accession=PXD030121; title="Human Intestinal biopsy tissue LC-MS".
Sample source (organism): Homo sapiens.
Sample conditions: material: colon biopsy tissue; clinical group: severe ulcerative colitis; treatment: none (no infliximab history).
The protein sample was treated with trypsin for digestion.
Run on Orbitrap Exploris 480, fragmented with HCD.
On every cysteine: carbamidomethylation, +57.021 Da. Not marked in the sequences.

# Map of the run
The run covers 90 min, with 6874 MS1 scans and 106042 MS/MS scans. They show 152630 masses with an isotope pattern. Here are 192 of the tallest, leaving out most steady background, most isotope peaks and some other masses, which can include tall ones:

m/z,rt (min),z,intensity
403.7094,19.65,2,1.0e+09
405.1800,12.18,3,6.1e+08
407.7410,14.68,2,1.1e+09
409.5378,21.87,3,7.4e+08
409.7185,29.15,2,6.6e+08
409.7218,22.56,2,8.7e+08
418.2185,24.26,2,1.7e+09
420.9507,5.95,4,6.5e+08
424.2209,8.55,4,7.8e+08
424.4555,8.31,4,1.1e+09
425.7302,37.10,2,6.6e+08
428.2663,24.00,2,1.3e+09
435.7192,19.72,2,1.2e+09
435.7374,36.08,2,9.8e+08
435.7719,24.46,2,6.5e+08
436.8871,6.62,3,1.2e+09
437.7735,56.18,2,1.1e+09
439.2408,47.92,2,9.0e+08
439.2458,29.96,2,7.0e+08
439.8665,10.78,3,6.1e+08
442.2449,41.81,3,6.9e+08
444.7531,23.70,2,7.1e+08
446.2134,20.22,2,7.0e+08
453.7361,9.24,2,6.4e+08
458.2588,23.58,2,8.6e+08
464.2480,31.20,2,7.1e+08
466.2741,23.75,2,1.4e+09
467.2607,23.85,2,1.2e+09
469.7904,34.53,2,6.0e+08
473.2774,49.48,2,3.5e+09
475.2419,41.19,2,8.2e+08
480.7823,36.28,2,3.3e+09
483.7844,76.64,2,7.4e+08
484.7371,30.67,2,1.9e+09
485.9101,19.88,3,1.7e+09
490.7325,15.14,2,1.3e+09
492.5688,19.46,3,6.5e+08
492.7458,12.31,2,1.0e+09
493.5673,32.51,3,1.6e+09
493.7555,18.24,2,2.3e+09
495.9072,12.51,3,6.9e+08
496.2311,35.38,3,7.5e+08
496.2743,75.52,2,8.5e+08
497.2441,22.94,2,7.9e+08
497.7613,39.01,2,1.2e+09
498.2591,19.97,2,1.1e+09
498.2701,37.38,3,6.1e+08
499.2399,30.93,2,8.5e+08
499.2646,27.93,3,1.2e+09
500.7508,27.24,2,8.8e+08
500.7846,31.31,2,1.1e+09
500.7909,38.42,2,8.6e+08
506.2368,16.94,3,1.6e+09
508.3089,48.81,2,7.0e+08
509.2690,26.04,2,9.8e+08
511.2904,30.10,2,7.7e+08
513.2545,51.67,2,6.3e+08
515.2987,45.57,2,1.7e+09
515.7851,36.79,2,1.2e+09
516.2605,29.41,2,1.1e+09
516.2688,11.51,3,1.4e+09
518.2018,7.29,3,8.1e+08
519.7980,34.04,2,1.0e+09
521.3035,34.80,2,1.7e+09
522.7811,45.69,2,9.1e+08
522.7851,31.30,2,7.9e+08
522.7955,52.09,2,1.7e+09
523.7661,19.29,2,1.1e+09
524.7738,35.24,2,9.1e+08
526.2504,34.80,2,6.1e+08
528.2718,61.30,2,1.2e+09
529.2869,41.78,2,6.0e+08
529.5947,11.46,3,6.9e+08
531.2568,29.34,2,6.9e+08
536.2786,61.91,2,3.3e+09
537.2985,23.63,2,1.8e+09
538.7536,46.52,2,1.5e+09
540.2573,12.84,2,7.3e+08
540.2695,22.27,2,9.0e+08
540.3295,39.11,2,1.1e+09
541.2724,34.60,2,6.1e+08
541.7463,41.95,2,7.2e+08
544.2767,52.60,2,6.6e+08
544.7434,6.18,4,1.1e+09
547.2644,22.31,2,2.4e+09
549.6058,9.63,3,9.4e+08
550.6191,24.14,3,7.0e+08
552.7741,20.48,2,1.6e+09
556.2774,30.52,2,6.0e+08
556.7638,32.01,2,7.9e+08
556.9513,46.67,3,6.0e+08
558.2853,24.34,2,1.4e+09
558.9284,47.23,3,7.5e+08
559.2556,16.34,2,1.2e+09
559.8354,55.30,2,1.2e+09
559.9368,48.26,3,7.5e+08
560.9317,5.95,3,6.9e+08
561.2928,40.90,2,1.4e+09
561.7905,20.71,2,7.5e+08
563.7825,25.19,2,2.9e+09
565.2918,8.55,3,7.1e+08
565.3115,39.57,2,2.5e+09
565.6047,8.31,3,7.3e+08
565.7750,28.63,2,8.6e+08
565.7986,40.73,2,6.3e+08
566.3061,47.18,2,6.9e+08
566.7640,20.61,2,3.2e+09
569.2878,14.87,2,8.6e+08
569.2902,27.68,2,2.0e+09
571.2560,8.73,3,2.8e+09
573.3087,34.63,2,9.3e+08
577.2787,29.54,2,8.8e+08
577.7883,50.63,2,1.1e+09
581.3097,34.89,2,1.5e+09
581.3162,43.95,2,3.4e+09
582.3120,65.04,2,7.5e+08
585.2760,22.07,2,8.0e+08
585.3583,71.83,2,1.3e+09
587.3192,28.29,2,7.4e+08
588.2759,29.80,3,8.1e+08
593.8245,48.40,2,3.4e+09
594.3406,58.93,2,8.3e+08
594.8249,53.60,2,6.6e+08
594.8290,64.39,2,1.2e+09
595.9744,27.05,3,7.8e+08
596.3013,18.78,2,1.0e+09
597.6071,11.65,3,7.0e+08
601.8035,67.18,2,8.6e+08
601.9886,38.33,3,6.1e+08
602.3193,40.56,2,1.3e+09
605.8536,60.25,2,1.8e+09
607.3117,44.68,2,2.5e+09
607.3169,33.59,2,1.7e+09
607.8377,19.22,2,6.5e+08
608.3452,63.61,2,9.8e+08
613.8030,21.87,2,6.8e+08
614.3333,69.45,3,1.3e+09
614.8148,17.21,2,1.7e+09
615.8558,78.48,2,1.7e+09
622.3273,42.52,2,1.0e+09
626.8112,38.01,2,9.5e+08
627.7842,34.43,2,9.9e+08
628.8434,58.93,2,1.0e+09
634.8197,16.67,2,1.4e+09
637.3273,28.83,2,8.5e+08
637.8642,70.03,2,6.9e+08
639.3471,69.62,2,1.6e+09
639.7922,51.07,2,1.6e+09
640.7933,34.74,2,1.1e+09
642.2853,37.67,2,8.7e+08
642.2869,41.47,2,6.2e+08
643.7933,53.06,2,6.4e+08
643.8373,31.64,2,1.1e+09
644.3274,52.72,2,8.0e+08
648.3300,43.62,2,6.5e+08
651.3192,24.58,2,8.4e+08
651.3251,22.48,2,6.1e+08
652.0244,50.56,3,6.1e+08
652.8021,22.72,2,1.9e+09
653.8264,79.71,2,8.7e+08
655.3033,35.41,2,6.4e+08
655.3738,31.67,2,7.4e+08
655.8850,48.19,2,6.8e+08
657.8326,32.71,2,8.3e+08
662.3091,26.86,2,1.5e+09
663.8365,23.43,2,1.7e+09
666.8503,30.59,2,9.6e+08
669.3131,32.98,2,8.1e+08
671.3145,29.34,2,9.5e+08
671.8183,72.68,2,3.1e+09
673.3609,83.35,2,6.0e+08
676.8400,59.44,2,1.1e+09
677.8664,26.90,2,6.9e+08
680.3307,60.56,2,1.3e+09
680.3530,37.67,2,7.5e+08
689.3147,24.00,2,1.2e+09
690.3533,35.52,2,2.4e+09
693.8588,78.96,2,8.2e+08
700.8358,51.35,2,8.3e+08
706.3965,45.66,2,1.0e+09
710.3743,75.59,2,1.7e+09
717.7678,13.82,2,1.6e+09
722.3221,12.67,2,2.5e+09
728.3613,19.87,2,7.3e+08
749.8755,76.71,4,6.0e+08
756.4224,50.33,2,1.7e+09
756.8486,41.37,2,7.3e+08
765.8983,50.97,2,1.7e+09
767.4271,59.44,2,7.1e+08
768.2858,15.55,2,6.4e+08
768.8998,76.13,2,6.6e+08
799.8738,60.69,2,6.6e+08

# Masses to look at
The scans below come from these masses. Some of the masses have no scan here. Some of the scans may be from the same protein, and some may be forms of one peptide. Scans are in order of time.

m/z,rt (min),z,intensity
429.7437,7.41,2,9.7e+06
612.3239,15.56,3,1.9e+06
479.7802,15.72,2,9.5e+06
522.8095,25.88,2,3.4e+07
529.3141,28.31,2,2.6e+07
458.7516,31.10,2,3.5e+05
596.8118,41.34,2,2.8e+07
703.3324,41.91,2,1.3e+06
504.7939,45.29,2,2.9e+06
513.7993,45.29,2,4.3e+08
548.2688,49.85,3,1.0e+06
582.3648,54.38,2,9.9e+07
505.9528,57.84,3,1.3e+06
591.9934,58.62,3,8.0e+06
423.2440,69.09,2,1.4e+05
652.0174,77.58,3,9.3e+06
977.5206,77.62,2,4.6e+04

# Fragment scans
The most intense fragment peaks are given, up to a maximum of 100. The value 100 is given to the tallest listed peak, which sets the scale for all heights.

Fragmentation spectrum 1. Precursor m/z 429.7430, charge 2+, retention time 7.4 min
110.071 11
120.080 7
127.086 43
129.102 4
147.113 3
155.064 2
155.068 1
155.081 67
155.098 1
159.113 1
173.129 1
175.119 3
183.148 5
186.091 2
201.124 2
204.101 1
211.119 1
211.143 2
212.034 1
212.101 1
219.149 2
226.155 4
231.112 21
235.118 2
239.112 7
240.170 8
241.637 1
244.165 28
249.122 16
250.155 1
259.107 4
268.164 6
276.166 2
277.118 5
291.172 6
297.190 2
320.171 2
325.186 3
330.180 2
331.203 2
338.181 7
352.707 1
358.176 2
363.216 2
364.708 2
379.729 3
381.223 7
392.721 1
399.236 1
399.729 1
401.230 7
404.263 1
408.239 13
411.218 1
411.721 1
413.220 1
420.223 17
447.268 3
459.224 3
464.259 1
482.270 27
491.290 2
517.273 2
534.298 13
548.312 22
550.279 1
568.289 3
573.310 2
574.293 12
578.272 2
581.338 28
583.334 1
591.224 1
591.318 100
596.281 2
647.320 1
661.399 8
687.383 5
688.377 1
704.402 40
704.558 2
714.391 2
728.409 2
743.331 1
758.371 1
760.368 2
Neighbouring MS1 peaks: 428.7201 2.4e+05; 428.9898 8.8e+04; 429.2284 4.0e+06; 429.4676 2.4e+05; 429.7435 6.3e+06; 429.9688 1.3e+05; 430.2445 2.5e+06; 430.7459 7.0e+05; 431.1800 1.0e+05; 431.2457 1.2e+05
Peak annotations: y(1) (175.12) | y(2) (276.17) | y(3) (447.27) | y(4) (534.30) | y(5) (591.32) | y(6) (704.40) | y(6)^2 (352.71) | y(7)^2 (401.23) | b(2) (155.08) | b(3) (268.16) | b(4) (325.19) | y(4)-NH3 (517.27) | y(5)-H2O (573.31) | y(5)-NH3 (574.29) | y(6)-NH3 (687.38) | y(7)-NH3^2 (392.72) | b(3)-H2O (250.16) | a(2) (127.09) | a(3) (240.17) | a(4) (297.19) | int(PI-CO) (183.15) | int(PI) (211.14)
Best hit: GPIGSK[Carbamyl]TR
Posterior probability: 90%
Other contenders: none found

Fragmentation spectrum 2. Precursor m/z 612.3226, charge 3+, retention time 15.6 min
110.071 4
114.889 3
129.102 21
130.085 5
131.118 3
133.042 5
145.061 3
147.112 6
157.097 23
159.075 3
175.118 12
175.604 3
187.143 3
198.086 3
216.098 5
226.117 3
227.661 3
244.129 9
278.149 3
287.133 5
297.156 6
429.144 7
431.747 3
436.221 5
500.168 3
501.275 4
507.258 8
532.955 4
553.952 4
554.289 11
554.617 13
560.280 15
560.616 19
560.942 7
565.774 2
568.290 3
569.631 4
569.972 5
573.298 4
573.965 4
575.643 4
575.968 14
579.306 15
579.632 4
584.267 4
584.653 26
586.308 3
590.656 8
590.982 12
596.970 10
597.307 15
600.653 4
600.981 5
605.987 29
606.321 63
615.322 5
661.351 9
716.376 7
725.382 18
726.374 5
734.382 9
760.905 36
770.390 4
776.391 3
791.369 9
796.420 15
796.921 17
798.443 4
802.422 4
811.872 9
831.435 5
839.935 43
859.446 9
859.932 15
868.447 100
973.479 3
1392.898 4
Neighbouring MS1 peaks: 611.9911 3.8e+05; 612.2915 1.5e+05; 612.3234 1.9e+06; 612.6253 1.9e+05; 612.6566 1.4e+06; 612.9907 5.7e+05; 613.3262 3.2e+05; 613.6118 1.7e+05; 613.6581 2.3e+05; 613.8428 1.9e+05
Peak annotations: y(1) (147.11) | y(2) (278.15) | y(4) (436.22) | y(5) (507.26) | y(6) (606.32) | y(7) (734.38) | y(8)^2 (431.75) | y(12)^2 (661.35) | y(13)^2 (725.38) | y(14)^2 (760.91) | y(15)^2 (796.42) | y(16)^2 (839.94) | y(17)^2 (868.45) | b(2) (157.10) | b(3) (244.13) | b(10) (973.48) | b(12)^2 (615.32) | y(1)-NH3 (130.09) | y(7)-H2O (716.38) | y(16)-NH3^2 (831.44) | y(17)-H2O^2 (859.45) | y(17)-NH3^2 (859.93) | b(3)-H2O (226.12) | b(4)-H2O (297.16) | a(2) (129.10) | int(GS) (145.06) | int(SA) (159.08) | int(GSA-H2O) (198.09) | int(GSA) (216.10) | int(GSAA) (287.13) | y(15)^2+i (796.92)
Best hit: VGSAAQTRAMKQVAGTMK
Posterior probability: 99%
Other contenders: none found

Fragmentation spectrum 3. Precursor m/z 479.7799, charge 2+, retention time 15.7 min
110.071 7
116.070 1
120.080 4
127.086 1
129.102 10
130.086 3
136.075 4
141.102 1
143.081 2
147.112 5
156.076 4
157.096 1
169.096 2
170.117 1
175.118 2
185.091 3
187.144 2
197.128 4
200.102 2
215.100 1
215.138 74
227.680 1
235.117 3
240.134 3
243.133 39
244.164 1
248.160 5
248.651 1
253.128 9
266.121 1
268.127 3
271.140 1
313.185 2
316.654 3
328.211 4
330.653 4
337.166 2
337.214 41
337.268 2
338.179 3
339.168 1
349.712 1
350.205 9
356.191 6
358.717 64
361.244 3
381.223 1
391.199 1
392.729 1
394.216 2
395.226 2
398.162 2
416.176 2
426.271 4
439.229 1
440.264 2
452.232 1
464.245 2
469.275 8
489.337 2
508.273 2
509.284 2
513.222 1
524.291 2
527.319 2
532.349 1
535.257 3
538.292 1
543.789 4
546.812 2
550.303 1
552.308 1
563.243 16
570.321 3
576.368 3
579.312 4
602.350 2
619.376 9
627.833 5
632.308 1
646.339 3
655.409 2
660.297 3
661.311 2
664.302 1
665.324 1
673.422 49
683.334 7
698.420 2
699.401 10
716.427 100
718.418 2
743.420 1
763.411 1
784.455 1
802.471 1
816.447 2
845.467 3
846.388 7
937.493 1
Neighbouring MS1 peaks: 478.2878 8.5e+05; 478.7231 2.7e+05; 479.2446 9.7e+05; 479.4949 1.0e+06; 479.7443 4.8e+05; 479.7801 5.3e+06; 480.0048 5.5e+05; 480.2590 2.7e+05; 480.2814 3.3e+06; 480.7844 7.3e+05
Peak annotations: y(1) (147.11) | y(2) (248.16) | y(3) (361.24) | y(4) (532.35) | y(5) (619.38) | y(6) (716.43) | y(6)^2 (358.72) | y(7) (845.47) | b(2) (243.13) | y(1)-H2O (129.10) | y(1)-NH3 (130.09) | y(5)-NH3 (602.35) | y(6)-H2O (698.42) | y(6)-NH3 (699.40) | y(6)-H2O^2 (349.71) | y(6)-NH3^2 (350.21) | a(2) (215.14) | int(PS-CO) (157.10) | int(PS) (185.09) | int(PSK[Carbamyl]-H2O) (338.18) | int(PSK[Carbamyl]) (356.19) | int(PSK[Carbamyl]I) (469.28) | int(PSK[Carbamyl]IT) (570.32)
Best hit: LEPSK[Carbamyl]ITK
Posterior probability: 90%
Other contenders: none found

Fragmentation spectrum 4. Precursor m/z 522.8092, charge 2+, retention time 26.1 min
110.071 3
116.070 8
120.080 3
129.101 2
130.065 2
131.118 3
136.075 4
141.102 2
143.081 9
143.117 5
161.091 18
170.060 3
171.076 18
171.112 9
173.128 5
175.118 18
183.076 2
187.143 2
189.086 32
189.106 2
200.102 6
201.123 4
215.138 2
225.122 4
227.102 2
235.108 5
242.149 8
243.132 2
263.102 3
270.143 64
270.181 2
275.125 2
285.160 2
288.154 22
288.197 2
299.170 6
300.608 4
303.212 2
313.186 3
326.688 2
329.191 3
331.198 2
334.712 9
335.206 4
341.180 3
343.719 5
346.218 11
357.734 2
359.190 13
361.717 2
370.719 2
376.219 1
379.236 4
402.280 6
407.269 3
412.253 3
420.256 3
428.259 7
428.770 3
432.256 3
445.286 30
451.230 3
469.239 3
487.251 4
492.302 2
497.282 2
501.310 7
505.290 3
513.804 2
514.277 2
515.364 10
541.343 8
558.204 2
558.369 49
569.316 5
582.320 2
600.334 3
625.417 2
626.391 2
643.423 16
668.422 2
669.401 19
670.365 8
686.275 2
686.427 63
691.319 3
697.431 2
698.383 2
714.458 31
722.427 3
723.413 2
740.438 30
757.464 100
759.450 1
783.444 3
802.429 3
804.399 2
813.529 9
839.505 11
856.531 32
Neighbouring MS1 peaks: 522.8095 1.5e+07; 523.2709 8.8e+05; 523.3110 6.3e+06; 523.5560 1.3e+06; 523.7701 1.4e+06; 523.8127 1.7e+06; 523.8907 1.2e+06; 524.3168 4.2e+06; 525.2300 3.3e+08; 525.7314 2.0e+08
Peak annotations: y(1) (175.12) | y(2) (346.22) | y(3) (445.29) | y(4) (558.37) | y(5) (686.43) | y(5)^2 (343.72) | y(6) (757.46) | y(6)^2 (379.24) | y(7) (856.53) | y(7)^2 (428.77) | b(2) (189.09) | b(3) (288.15) | b(4) (359.19) | b(5) (487.25) | b(6) (600.33) | y(2)-NH3 (329.19) | y(3)-NH3 (428.26) | y(4)-NH3 (541.34) | y(5)-NH3 (669.40) | y(5)-NH3^2 (335.21) | y(6)-NH3 (740.44) | y(6)-NH3^2 (370.72) | y(7)-NH3 (839.51) | y(7)-NH3^2 (420.26) | b(2)-H2O (171.08) | b(3)-H2O (270.14) | b(4)-H2O (341.18) | b(5)-H2O (469.24) | b(6)-H2O (582.32) | a(2) (161.09) | a(4) (331.20) | p-H2O^2 (513.80) | int(VA-CO) (143.12) | int(VA) (171.11) | int(TV-CO) (173.13) | int(AQ) (200.10) | int(TV) (201.12) | int(QL) (242.15) | int(VAQ) (299.17) | int(AQL) (313.19) | int(VAQL) (412.25)
Best hit: STVAQLVK[Carbamyl]R
Posterior probability: 90%
Other contenders: none found

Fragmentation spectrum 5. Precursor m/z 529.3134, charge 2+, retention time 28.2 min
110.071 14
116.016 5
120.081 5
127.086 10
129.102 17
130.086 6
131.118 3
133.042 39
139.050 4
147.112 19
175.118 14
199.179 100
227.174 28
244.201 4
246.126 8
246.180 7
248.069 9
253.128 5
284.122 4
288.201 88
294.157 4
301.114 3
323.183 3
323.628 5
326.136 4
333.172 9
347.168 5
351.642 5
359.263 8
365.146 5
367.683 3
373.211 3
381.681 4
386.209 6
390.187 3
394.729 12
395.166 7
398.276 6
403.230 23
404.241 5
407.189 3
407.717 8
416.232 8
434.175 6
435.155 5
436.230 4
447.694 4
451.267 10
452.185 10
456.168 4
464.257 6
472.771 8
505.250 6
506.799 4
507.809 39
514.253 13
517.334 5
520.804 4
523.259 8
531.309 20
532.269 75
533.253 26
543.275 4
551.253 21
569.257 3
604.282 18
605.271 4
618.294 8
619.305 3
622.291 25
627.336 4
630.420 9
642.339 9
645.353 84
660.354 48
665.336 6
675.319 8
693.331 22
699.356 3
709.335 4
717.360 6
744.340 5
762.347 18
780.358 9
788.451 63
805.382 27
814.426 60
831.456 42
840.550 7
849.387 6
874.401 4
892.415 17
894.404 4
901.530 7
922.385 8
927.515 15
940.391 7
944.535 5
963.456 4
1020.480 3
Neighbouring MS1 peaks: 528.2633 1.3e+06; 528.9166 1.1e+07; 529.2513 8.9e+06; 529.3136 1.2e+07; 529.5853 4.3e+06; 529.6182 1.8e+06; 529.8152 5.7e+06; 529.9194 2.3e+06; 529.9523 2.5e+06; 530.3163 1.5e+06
Peak annotations: y(1) (147.11) | y(2) (246.18) | y(3) (359.26) | y(5) (531.31) | y(6) (660.35) | y(7) (831.46) | y(7)^2 (416.23) | y(8) (944.54) | y(8)^2 (472.77) | b(2) (227.17) | b(3) (398.28) | b(6) (699.36) | y(1)-H2O (129.10) | y(1)-NH3 (130.09) | y(6)-H2O (642.34) | y(7)-NH3 (814.43) | y(7)-NH3^2 (407.72) | y(8)-NH3 (927.52) | y(8)-NH3^2 (464.26) | a(2) (199.18) | p-NH3^2 (520.80)
Best hit: LIK[Carbamyl]EGDIVK
Posterior probability: 45%
Other contenders: ILK[Carbamyl]EGDLVK 45%
Mass alone cannot separate the I and L versions.

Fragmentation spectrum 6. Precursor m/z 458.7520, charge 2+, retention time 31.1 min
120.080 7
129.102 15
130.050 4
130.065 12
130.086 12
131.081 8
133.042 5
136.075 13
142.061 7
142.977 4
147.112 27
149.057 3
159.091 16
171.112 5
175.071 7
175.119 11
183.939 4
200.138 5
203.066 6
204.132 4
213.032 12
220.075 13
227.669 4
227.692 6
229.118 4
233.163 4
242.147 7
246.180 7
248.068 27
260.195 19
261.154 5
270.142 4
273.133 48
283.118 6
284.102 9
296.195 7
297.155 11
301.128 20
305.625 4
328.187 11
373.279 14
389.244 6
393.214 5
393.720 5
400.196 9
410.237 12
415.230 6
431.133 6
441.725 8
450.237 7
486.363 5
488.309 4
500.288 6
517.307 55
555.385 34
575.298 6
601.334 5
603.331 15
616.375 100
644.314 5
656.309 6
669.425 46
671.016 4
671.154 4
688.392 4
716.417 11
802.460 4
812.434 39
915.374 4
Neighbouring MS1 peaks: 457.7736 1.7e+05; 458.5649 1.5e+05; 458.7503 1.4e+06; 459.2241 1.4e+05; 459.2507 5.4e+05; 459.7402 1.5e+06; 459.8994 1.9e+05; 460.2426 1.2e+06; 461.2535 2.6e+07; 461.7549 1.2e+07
Peak annotations: y(1) (175.12) | y(3) (389.24) | y(4) (517.31) | y(5) (616.38) | y(6) (802.46) | b(2) (301.13) | b(3) (400.20) | y(6)-NH3^2 (393.21) | b(2)-H2O (283.12) | b(2)-NH3 (284.10) | a(2) (273.13) | p-NH3^2 (450.24) | immonium W (159.09)
Best hit: NWVQTLR
Posterior probability: 95%
Other contenders: none found

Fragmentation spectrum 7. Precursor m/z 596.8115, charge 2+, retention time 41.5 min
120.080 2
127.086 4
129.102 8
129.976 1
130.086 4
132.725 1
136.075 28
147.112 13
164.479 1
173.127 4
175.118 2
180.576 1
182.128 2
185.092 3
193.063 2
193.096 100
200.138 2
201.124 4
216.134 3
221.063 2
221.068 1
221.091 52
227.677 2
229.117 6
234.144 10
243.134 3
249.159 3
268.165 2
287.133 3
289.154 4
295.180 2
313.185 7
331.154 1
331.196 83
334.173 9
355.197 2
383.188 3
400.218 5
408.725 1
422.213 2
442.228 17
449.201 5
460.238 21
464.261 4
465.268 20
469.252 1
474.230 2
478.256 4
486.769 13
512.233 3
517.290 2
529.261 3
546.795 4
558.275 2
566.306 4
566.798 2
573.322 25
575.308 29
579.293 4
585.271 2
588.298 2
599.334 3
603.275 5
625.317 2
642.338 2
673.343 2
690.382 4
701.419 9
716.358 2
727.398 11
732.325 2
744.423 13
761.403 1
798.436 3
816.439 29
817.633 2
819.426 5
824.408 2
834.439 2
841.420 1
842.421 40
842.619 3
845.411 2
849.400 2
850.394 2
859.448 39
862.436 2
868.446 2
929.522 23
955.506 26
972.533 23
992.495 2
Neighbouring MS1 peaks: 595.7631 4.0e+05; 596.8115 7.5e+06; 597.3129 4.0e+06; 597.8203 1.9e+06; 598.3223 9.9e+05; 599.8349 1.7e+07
Peak annotations: y(1) (147.11) | y(2) (234.14) | y(3) (331.20) | y(4) (460.24) | y(5) (573.32) | y(6) (744.42) | y(7) (859.45) | y(8) (972.53) | y(8)^2 (486.77) | b(2) (221.09) | b(3) (334.17) | b(4) (449.20) | y(1)-H2O (129.10) | y(1)-NH3 (130.09) | y(2)-H2O (216.13) | y(3)-H2O (313.19) | y(4)-H2O (442.23) | y(6)-NH3 (727.40) | y(7)-NH3 (842.42) | y(8)-NH3 (955.51) | y(8)-NH3^2 (478.26) | b(5)-NH3 (603.28) | b(6)-NH3 (716.36) | a(2) (193.10) | p-NH3^2 (588.30) | int(PS) (185.09) | int(LD-CO) (201.12) | int(LD) (229.12) | int(LE) (243.13) | int(DK[Carbamyl]) (287.13) | int(LDK[Carbamyl]) (400.22) | int(DK[Carbamyl]LE) (529.26) | immonium Y (136.08)
Best hit: GYLDK[Carbamyl]LEPSK
Posterior probability: 90%
Other contenders: none found

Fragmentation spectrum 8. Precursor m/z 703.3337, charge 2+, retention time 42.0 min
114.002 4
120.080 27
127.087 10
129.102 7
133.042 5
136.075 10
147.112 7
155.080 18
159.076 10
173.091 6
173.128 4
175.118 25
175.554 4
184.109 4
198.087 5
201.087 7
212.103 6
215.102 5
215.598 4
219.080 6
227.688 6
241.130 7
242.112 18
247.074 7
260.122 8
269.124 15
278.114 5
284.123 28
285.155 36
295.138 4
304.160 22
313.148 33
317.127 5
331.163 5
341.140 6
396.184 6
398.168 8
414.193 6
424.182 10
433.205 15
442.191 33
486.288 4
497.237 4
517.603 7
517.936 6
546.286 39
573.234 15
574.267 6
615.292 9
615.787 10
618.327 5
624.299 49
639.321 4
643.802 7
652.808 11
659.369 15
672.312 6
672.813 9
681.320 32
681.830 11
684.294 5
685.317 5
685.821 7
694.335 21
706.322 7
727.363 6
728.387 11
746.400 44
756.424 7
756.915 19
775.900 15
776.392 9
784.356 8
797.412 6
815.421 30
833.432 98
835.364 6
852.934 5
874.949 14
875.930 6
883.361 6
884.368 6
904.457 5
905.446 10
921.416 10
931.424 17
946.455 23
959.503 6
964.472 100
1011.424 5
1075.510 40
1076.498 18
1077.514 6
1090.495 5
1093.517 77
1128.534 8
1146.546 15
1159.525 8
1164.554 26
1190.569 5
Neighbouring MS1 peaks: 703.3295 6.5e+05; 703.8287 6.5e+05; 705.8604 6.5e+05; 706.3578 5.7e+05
Peak annotations: y(1) (175.12) | y(2) (304.16) | y(3) (433.21) | y(4) (546.29) | y(5) (659.37) | y(6) (746.40) | y(7) (833.43) | y(8) (964.47) | y(9) (1075.51) | y(10) (1146.55) | y(11)^2 (624.30) | y(12)^2 (652.81) | b(2) (159.08) | b(3) (260.12) | b(4) (331.16) | b(5) (442.19) | b(6) (573.23) | y(6)-H2O (728.39) | y(7)-H2O (815.42) | y(8)-H2O (946.46) | y(10)-H2O (1128.53) | y(11)-H2O^2 (615.29) | y(11)-NH3^2 (615.79) | y(12)-H2O^2 (643.80) | b(3)-H2O (242.11) | b(4)-H2O (313.15) | b(5)-H2O (424.18) | int(TA-H2O) (155.08) | int(TA) (173.09) | int(MS) (219.08) | int(TAE[Dehydrated]) (284.12)
Best hit: TGTAE[Dehydrated]MSSILEER
Posterior probability: 70%
Other contenders: TGT[Dehydrated]AEMSSILEER 10%; none of these 20%
Too few site-determining ions to place the modification firmly.

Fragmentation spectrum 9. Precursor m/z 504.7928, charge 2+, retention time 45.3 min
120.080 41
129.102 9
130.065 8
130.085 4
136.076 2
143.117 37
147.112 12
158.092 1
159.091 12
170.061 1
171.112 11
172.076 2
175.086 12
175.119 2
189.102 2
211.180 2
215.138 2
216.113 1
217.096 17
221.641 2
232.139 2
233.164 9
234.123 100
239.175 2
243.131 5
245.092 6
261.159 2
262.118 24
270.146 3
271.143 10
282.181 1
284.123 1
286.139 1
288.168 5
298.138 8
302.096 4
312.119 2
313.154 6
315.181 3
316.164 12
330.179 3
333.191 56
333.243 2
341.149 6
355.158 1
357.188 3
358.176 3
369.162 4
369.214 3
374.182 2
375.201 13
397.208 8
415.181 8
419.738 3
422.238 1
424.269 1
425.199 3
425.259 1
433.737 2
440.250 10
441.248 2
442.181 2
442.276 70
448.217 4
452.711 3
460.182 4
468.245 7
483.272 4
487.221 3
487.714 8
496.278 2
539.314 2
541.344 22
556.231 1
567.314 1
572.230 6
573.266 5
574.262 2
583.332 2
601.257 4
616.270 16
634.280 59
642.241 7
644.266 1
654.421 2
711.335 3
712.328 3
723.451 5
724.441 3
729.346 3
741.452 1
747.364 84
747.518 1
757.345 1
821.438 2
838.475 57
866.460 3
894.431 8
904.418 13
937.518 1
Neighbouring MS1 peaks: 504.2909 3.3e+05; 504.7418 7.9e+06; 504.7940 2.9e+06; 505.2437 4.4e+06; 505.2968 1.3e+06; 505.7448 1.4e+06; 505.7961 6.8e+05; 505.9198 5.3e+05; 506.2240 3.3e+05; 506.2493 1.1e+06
Peak annotations: y(1) (175.12) | y(2) (232.14) | y(4) (442.28) | y(5) (541.34) | y(6) (654.42) | y(7) (723.45) | y(8) (838.48) | y(8)^2 (419.74) | b(2) (171.11) | b(3) (286.14) | b(4) (355.16) | b(5) (468.25) | b(6) (567.31) | y(1)-NH3 (158.09) | a(2) (143.12) | a(5) (440.25) | a(6) (539.31) | p-NH3^2 (496.28) | int(S[Dehydrated]LV) (282.18) | int(VDS[Dehydrated]) (284.12) | int(DS[Dehydrated]L) (298.14) | int(VDS[Dehydrated]L) (397.21)
Best hit: AVDS[Dehydrated]LVPIGR
Posterior probability: 75%
Other contenders: AVD[Dehydrated]SLVPIGR 15%
Too few site-determining ions to place the modification firmly.

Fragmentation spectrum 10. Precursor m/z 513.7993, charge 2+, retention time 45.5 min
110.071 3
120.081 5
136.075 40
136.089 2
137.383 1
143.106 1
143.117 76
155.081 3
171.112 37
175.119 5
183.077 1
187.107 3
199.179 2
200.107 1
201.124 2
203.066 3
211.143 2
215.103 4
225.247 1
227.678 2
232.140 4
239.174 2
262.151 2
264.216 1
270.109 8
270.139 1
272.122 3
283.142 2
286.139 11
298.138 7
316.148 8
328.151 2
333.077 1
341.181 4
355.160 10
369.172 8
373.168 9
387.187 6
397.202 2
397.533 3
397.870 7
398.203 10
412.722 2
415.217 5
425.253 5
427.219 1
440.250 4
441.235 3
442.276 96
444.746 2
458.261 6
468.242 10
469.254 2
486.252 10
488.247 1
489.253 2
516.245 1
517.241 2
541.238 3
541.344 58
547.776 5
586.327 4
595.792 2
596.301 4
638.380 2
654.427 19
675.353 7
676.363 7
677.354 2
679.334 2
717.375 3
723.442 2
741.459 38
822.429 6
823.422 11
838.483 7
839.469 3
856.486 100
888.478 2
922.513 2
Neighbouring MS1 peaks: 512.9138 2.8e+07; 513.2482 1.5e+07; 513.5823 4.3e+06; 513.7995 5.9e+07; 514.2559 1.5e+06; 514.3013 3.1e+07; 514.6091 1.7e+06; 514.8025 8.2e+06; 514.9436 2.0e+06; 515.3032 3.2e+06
Peak annotations: y(1) (175.12) | y(2) (232.14) | y(4) (442.28) | y(5) (541.34) | y(6) (654.43) | y(7) (741.46) | y(8) (856.49) | b(2) (171.11) | b(3) (286.14) | b(4) (373.17) | b(5) (486.25) | y(4)-NH3 (425.25) | y(7)-H2O (723.44) | y(8)-H2O (838.48) | b(4)-H2O (355.16) | b(5)-H2O (468.24) | a(2) (143.12) | a(5) (458.26) | int(VD-CO) (187.11) | int(SL) (201.12) | int(DS) (203.07) | int(PI) (211.14) | int(VD) (215.10) | int(DSL-H2O) (298.14) | int(DSL) (316.15) | int(VDSL) (415.22)
Best hit: AVDSLVPIGR
Posterior probability: 99%
Other contenders: none found

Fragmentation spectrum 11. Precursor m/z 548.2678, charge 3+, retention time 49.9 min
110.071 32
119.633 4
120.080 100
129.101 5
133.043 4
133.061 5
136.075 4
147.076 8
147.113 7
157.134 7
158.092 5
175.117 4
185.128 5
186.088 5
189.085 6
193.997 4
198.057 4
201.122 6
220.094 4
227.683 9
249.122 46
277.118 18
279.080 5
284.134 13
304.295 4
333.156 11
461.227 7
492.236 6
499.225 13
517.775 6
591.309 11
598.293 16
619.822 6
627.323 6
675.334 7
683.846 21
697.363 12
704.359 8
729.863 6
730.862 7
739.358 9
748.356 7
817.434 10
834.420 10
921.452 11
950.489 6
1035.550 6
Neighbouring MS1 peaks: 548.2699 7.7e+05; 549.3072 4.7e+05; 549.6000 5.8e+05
Peak annotations: y(1) (147.08) | y(2) (284.13) | y(4) (499.23) | y(5) (598.29) | y(6) (697.36) | y(7) (834.42) | y(8) (921.45) | y(8)^2 (461.23) | y(9)^2 (517.78) | y(10)^2 (591.31) | y(12)^2 (683.85) | y(13)^2 (748.36) | b(2) (277.12) | y(12)-NH3^2 (675.33) | y(13)-H2O^2 (739.36) | a(2) (249.12) | int(NA-CO) (158.09) | int(NA) (186.09) | int(LS) (201.12) | int(NAF) (333.16) | immonium H (110.07) | immonium F (120.08)
Best hit: FENAFLSHVVSQHQ
Posterior probability: 99%
Other contenders: none found

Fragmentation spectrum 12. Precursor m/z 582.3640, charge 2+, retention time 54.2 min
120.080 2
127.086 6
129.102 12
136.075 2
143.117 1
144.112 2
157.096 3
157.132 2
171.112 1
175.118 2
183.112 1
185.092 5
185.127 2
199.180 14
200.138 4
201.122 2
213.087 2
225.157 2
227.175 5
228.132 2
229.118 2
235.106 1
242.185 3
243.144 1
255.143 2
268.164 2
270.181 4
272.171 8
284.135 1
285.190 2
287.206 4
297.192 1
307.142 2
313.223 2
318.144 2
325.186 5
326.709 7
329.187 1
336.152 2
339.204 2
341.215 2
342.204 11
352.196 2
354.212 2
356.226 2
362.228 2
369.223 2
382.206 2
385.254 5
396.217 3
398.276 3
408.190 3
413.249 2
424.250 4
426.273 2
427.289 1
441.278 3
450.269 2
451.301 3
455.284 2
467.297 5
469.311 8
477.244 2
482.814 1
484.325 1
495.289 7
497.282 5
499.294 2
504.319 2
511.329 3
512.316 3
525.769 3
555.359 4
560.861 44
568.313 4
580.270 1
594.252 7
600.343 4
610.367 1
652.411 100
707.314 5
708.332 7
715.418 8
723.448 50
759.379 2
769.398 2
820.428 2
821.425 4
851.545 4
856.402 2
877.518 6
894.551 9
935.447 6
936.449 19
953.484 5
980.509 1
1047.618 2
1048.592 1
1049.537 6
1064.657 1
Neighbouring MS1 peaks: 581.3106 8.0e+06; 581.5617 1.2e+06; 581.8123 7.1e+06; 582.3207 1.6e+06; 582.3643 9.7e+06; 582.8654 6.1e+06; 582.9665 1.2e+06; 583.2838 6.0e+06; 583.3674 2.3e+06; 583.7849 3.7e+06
Peak annotations: y(1) (175.12) | y(2) (272.17) | y(3) (385.25) | y(5) (555.36) | y(6) (652.41) | y(6)^2 (326.71) | y(7) (723.45) | y(7)^2 (362.23) | y(8) (894.55) | y(9)^2 (504.32) | y(10) (1064.66) | b(2) (157.10) | b(3) (270.18) | b(4) (441.28) | b(5) (512.32) | y(2)-NH3 (255.14) | y(8)-NH3 (877.52) | y(10)-NH3 (1047.62) | b(4)-NH3 (424.25) | b(5)-NH3 (495.29) | b(7)-NH3^2 (325.19) | a(2) (129.10) | a(3) (242.19) | a(5) (484.33) | int(GL-CO) (143.12) | int(GL) (171.11) | int(II-CO) (199.18) | int(II) (227.18) | int(K[Carbamyl]A) (243.14) | int(PGI) (268.16) | int(LK[Carbamyl]) (285.19) | int(APGI) (339.20) | int(LK[Carbamyl]A) (356.23) | int(GLK[Carbamyl]A) (413.25)
Best hit: VGLK[Carbamyl]APGIIPR
Posterior probability: 90%
Other contenders: none found

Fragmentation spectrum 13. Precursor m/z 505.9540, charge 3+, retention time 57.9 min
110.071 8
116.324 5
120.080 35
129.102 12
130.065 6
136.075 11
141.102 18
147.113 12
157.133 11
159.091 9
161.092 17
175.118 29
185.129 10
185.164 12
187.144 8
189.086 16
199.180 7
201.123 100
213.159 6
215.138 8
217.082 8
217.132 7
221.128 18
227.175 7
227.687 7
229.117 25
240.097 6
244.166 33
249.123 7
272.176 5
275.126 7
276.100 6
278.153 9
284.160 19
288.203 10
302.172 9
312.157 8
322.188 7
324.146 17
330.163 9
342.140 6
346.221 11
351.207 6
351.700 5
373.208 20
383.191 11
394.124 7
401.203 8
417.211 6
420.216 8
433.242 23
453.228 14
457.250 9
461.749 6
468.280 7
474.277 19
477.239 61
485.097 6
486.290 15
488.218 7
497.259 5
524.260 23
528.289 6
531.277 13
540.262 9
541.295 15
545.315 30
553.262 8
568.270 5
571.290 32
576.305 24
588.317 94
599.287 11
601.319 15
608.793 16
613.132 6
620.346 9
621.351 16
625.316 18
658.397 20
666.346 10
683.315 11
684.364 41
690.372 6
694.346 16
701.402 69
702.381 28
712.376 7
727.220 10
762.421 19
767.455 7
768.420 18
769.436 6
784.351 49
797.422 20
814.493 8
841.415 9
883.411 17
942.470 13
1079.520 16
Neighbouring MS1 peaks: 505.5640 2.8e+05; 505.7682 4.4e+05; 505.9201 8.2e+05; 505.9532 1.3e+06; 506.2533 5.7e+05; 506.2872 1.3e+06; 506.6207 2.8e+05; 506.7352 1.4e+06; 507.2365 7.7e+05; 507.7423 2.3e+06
Peak annotations: y(1) (175.12) | y(2) (346.22) | y(3) (474.28) | y(4) (588.32) | y(5) (701.40) | y(5)^2 (351.21) | y(6) (814.49) | b(2) (189.09) | b(3) (302.17) | b(4) (373.21) | b(5) (486.29) | b(6) (601.32) | y(3)-NH3 (457.25) | y(4)-NH3 (571.29) | b(3)-H2O (284.16) | b(5)-H2O (468.28) | b(7)-H2O (684.36) | a(2) (161.09) | int(IDT-H2O) (312.16) | int(IDT) (330.16) | int(AIDT) (401.20)
Best hit: TSIAIDTIINQK[Carbamyl]R
Posterior probability: 90%
Other contenders: none found

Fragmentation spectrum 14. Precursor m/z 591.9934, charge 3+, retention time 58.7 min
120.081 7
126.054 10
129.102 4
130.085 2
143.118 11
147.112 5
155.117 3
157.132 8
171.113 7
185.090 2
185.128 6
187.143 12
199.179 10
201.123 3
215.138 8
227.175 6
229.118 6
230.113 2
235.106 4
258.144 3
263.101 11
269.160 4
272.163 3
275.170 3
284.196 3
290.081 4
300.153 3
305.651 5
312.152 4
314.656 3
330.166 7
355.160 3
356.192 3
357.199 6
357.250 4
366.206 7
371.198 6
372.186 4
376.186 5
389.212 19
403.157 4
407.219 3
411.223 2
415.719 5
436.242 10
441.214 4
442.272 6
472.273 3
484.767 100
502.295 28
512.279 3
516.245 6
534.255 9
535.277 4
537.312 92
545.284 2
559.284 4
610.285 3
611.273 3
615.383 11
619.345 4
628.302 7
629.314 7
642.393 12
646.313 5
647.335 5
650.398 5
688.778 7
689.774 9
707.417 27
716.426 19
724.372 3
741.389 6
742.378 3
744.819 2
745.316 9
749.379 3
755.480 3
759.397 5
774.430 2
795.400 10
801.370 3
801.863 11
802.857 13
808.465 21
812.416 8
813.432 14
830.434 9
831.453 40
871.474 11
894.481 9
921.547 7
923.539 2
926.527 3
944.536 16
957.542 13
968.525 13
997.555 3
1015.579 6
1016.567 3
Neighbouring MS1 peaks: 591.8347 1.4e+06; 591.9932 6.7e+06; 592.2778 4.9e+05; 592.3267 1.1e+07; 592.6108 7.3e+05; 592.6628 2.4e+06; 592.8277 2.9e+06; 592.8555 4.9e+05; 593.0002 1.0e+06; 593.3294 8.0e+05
Peak annotations: y(1) (147.11) | y(2) (275.17) | y(3) (389.21) | y(4) (502.30) | y(5) (615.38) | y(6) (716.43) | y(7) (831.45) | y(8) (944.54) | y(9) (1015.58) | b(2) (230.11) | b(5) (559.28) | b(6) (646.31) | b(7) (759.40) | b(8) (830.43) | b(8)^2 (415.72) | y(1)-H2O (129.10) | y(1)-NH3 (130.09) | y(2)-NH3 (258.14) | y(3)-NH3 (372.19) | y(7)-H2O (813.43) | y(7)-H2O^2 (407.22) | y(8)-H2O (926.53) | y(9)-H2O (997.56) | b(4)-NH3 (441.21) | b(6)-H2O (628.30) | b(6)-H2O^2 (314.66) | b(7)-H2O (741.39) | b(7)-NH3 (742.38) | b(7)-H2O^2 (371.20) | b(8)-H2O (812.42) | int(AID) (300.15) | int(IDT-H2O) (312.15) | int(IDT) (330.17) | int(INQ) (356.19)
Best hit: QTGK[Carbamyl]TSIAIDTIINQK
Posterior probability: 85%
Other contenders: none of these 15%

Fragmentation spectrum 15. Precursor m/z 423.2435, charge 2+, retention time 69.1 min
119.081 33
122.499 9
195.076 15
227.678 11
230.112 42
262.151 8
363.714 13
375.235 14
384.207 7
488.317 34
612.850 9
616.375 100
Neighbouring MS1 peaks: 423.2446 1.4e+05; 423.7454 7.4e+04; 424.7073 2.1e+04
Peak annotations: y(2) (262.15) | y(3) (375.24) | y(4) (488.32) | y(5) (616.38) | b(2) (230.11) | y(6)-H2O^2 (363.71)
Best hit: TQQLLSR
Posterior probability: 99%
Other contenders: none found

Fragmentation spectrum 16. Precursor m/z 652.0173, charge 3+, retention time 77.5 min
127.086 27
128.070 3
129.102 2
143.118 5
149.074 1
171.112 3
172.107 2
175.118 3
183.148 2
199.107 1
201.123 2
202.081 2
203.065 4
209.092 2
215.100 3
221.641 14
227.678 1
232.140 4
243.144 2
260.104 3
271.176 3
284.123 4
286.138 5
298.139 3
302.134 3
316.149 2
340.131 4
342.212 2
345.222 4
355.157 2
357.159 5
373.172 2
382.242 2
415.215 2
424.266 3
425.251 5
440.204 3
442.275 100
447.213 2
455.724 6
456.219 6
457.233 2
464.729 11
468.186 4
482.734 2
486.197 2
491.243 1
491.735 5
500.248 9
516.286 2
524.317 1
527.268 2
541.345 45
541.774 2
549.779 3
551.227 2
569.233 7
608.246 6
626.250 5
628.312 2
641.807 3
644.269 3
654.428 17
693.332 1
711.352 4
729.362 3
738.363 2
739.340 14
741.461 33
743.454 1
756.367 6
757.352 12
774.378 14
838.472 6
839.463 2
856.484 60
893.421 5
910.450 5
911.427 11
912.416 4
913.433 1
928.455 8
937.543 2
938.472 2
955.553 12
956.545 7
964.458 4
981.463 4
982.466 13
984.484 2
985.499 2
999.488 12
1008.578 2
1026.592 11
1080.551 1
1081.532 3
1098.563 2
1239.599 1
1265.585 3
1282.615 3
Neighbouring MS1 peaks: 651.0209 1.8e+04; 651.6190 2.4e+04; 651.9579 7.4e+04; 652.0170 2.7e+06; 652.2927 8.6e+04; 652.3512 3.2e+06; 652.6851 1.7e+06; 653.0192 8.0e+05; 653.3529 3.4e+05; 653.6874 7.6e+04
Against scan 10, the neutral mass is about 927.45 Da heavier. Shared peaks include scan 10's y(1), y(2), y(4), y(5), y(6), y(7) and y(8). Moved by the same mass: that scan's b(2) to 1098.56 (b(10) here).
Peak annotations: y(1) (175.12) | y(2) (232.14) | y(3) (345.22) | y(4) (442.28) | y(4)^2 (221.64) | y(5) (541.35) | y(5)^2 (271.18) | y(6) (654.43) | y(7) (741.46) | y(8) (856.48) | y(9) (955.55) | y(10) (1026.59) | b(4) (486.20) | b(6) (644.27) | b(7) (757.35) | b(8) (928.46) | b(8)^2 (464.73) | b(9) (999.49) | b(9)^2 (500.25) | b(10) (1098.56) | b(10)^2 (549.78) | y(4)-H2O (424.27) | y(4)-NH3 (425.25) | y(5)-NH3 (524.32) | y(8)-H2O (838.47) | y(8)-NH3 (839.46) | y(9)-H2O (937.54) | y(10)-H2O (1008.58) | b(2)-H2O (209.09) | b(3)-H2O (340.13) | b(4)-H2O (468.19) | b(5)-H2O (569.23) | b(7)-H2O (739.34) | b(8)-H2O (910.45) | b(8)-NH3 (911.43) | b(8)-H2O^2 (455.72) | b(8)-NH3^2 (456.22) | b(9)-NH3 (982.47) | b(9)-H2O^2 (491.24) | b(9)-NH3^2 (491.74) | b(10)-H2O (1080.55) | b(10)-NH3 (1081.53) | b(12)-H2O (1282.62) | b(12)-H2O^2 (641.81) | a(2) (199.11) | a(7) (729.36) | int(GI-CO) (143.12) | int(GI) (171.11) | int(SL) (201.12) | int(DS) (203.07) | int(VD) (215.10) | int(K[Carbamyl]A) (243.14) | int(MQ) (260.10) | int(VDS-H2O) (284.12) | int(AVD) (286.14) | int(DSL-H2O) (298.14) | int(VDS) (302.13) | int(DSL) (316.15) | int(GIK[Carbamyl]) (342.21) | int(PMQ) (357.16) | int(AVDS) (373.17) | int(VDSL) (415.22) | int(PMQTGI) (628.31)
Best hit: EPMQTGIK[Carbamyl]AVDSLVPIGR
Posterior probability: 90%
Other contenders: none found

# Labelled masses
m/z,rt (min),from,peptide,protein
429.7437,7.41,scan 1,GPIGSK[Carbamyl]TR,ATP5F1A
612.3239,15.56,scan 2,VGSAAQTRAMKQVAGTMK,ATP5F1A
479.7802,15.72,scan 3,LEPSK[Carbamyl]ITK,ATP5F1A
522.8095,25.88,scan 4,STVAQLVK[Carbamyl]R,ATP5F1A
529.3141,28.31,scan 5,LIK[Carbamyl]EGDIVK (I or L uncertain),ATP5F1A (or a close relative)
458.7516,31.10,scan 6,NWVQTLR,TPP2
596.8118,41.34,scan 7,GYLDK[Carbamyl]LEPSK,ATP5F1A
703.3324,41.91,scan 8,TGTAE[Dehydrated]MSSILEER (site uncertain),ATP5F1A
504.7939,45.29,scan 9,AVDS[Dehydrated]LVPIGR (site uncertain),ATP5F1A
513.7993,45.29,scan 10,AVDSLVPIGR,ATP5F1A
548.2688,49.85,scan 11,FENAFLSHVVSQHQ,ATP5F1A
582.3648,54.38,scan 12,VGLK[Carbamyl]APGIIPR,ATP5F1A
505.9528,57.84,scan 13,TSIAIDTIINQK[Carbamyl]R,ATP5F1A
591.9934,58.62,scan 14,QTGK[Carbamyl]TSIAIDTIINQK,ATP5F1A
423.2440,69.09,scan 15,TQQLLSR,ATP5F1A
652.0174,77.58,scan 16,EPMQTGIK[Carbamyl]AVDSLVPIGR,ATP5F1A
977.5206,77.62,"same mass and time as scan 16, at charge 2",EPMQTGIK[Carbamyl]AVDSLVPIGR,ATP5F1A

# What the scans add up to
- Scans 1, 2, 3, 4, 5, 7, 8, 9, 10, 11, 12, 13, 14, 15 and 16: 14 peptides of ATP synthase F(1) complex subunit alpha, mitochondrial (ATP5F1A, P25705). These scans cover residues 46-58, 124-132, 162-169, 172-182, 187-204, 215-231, 254-262, 417-434, 457-463 and 494-520 of its 553 residues. 1 of the peptides could also come from a close relative.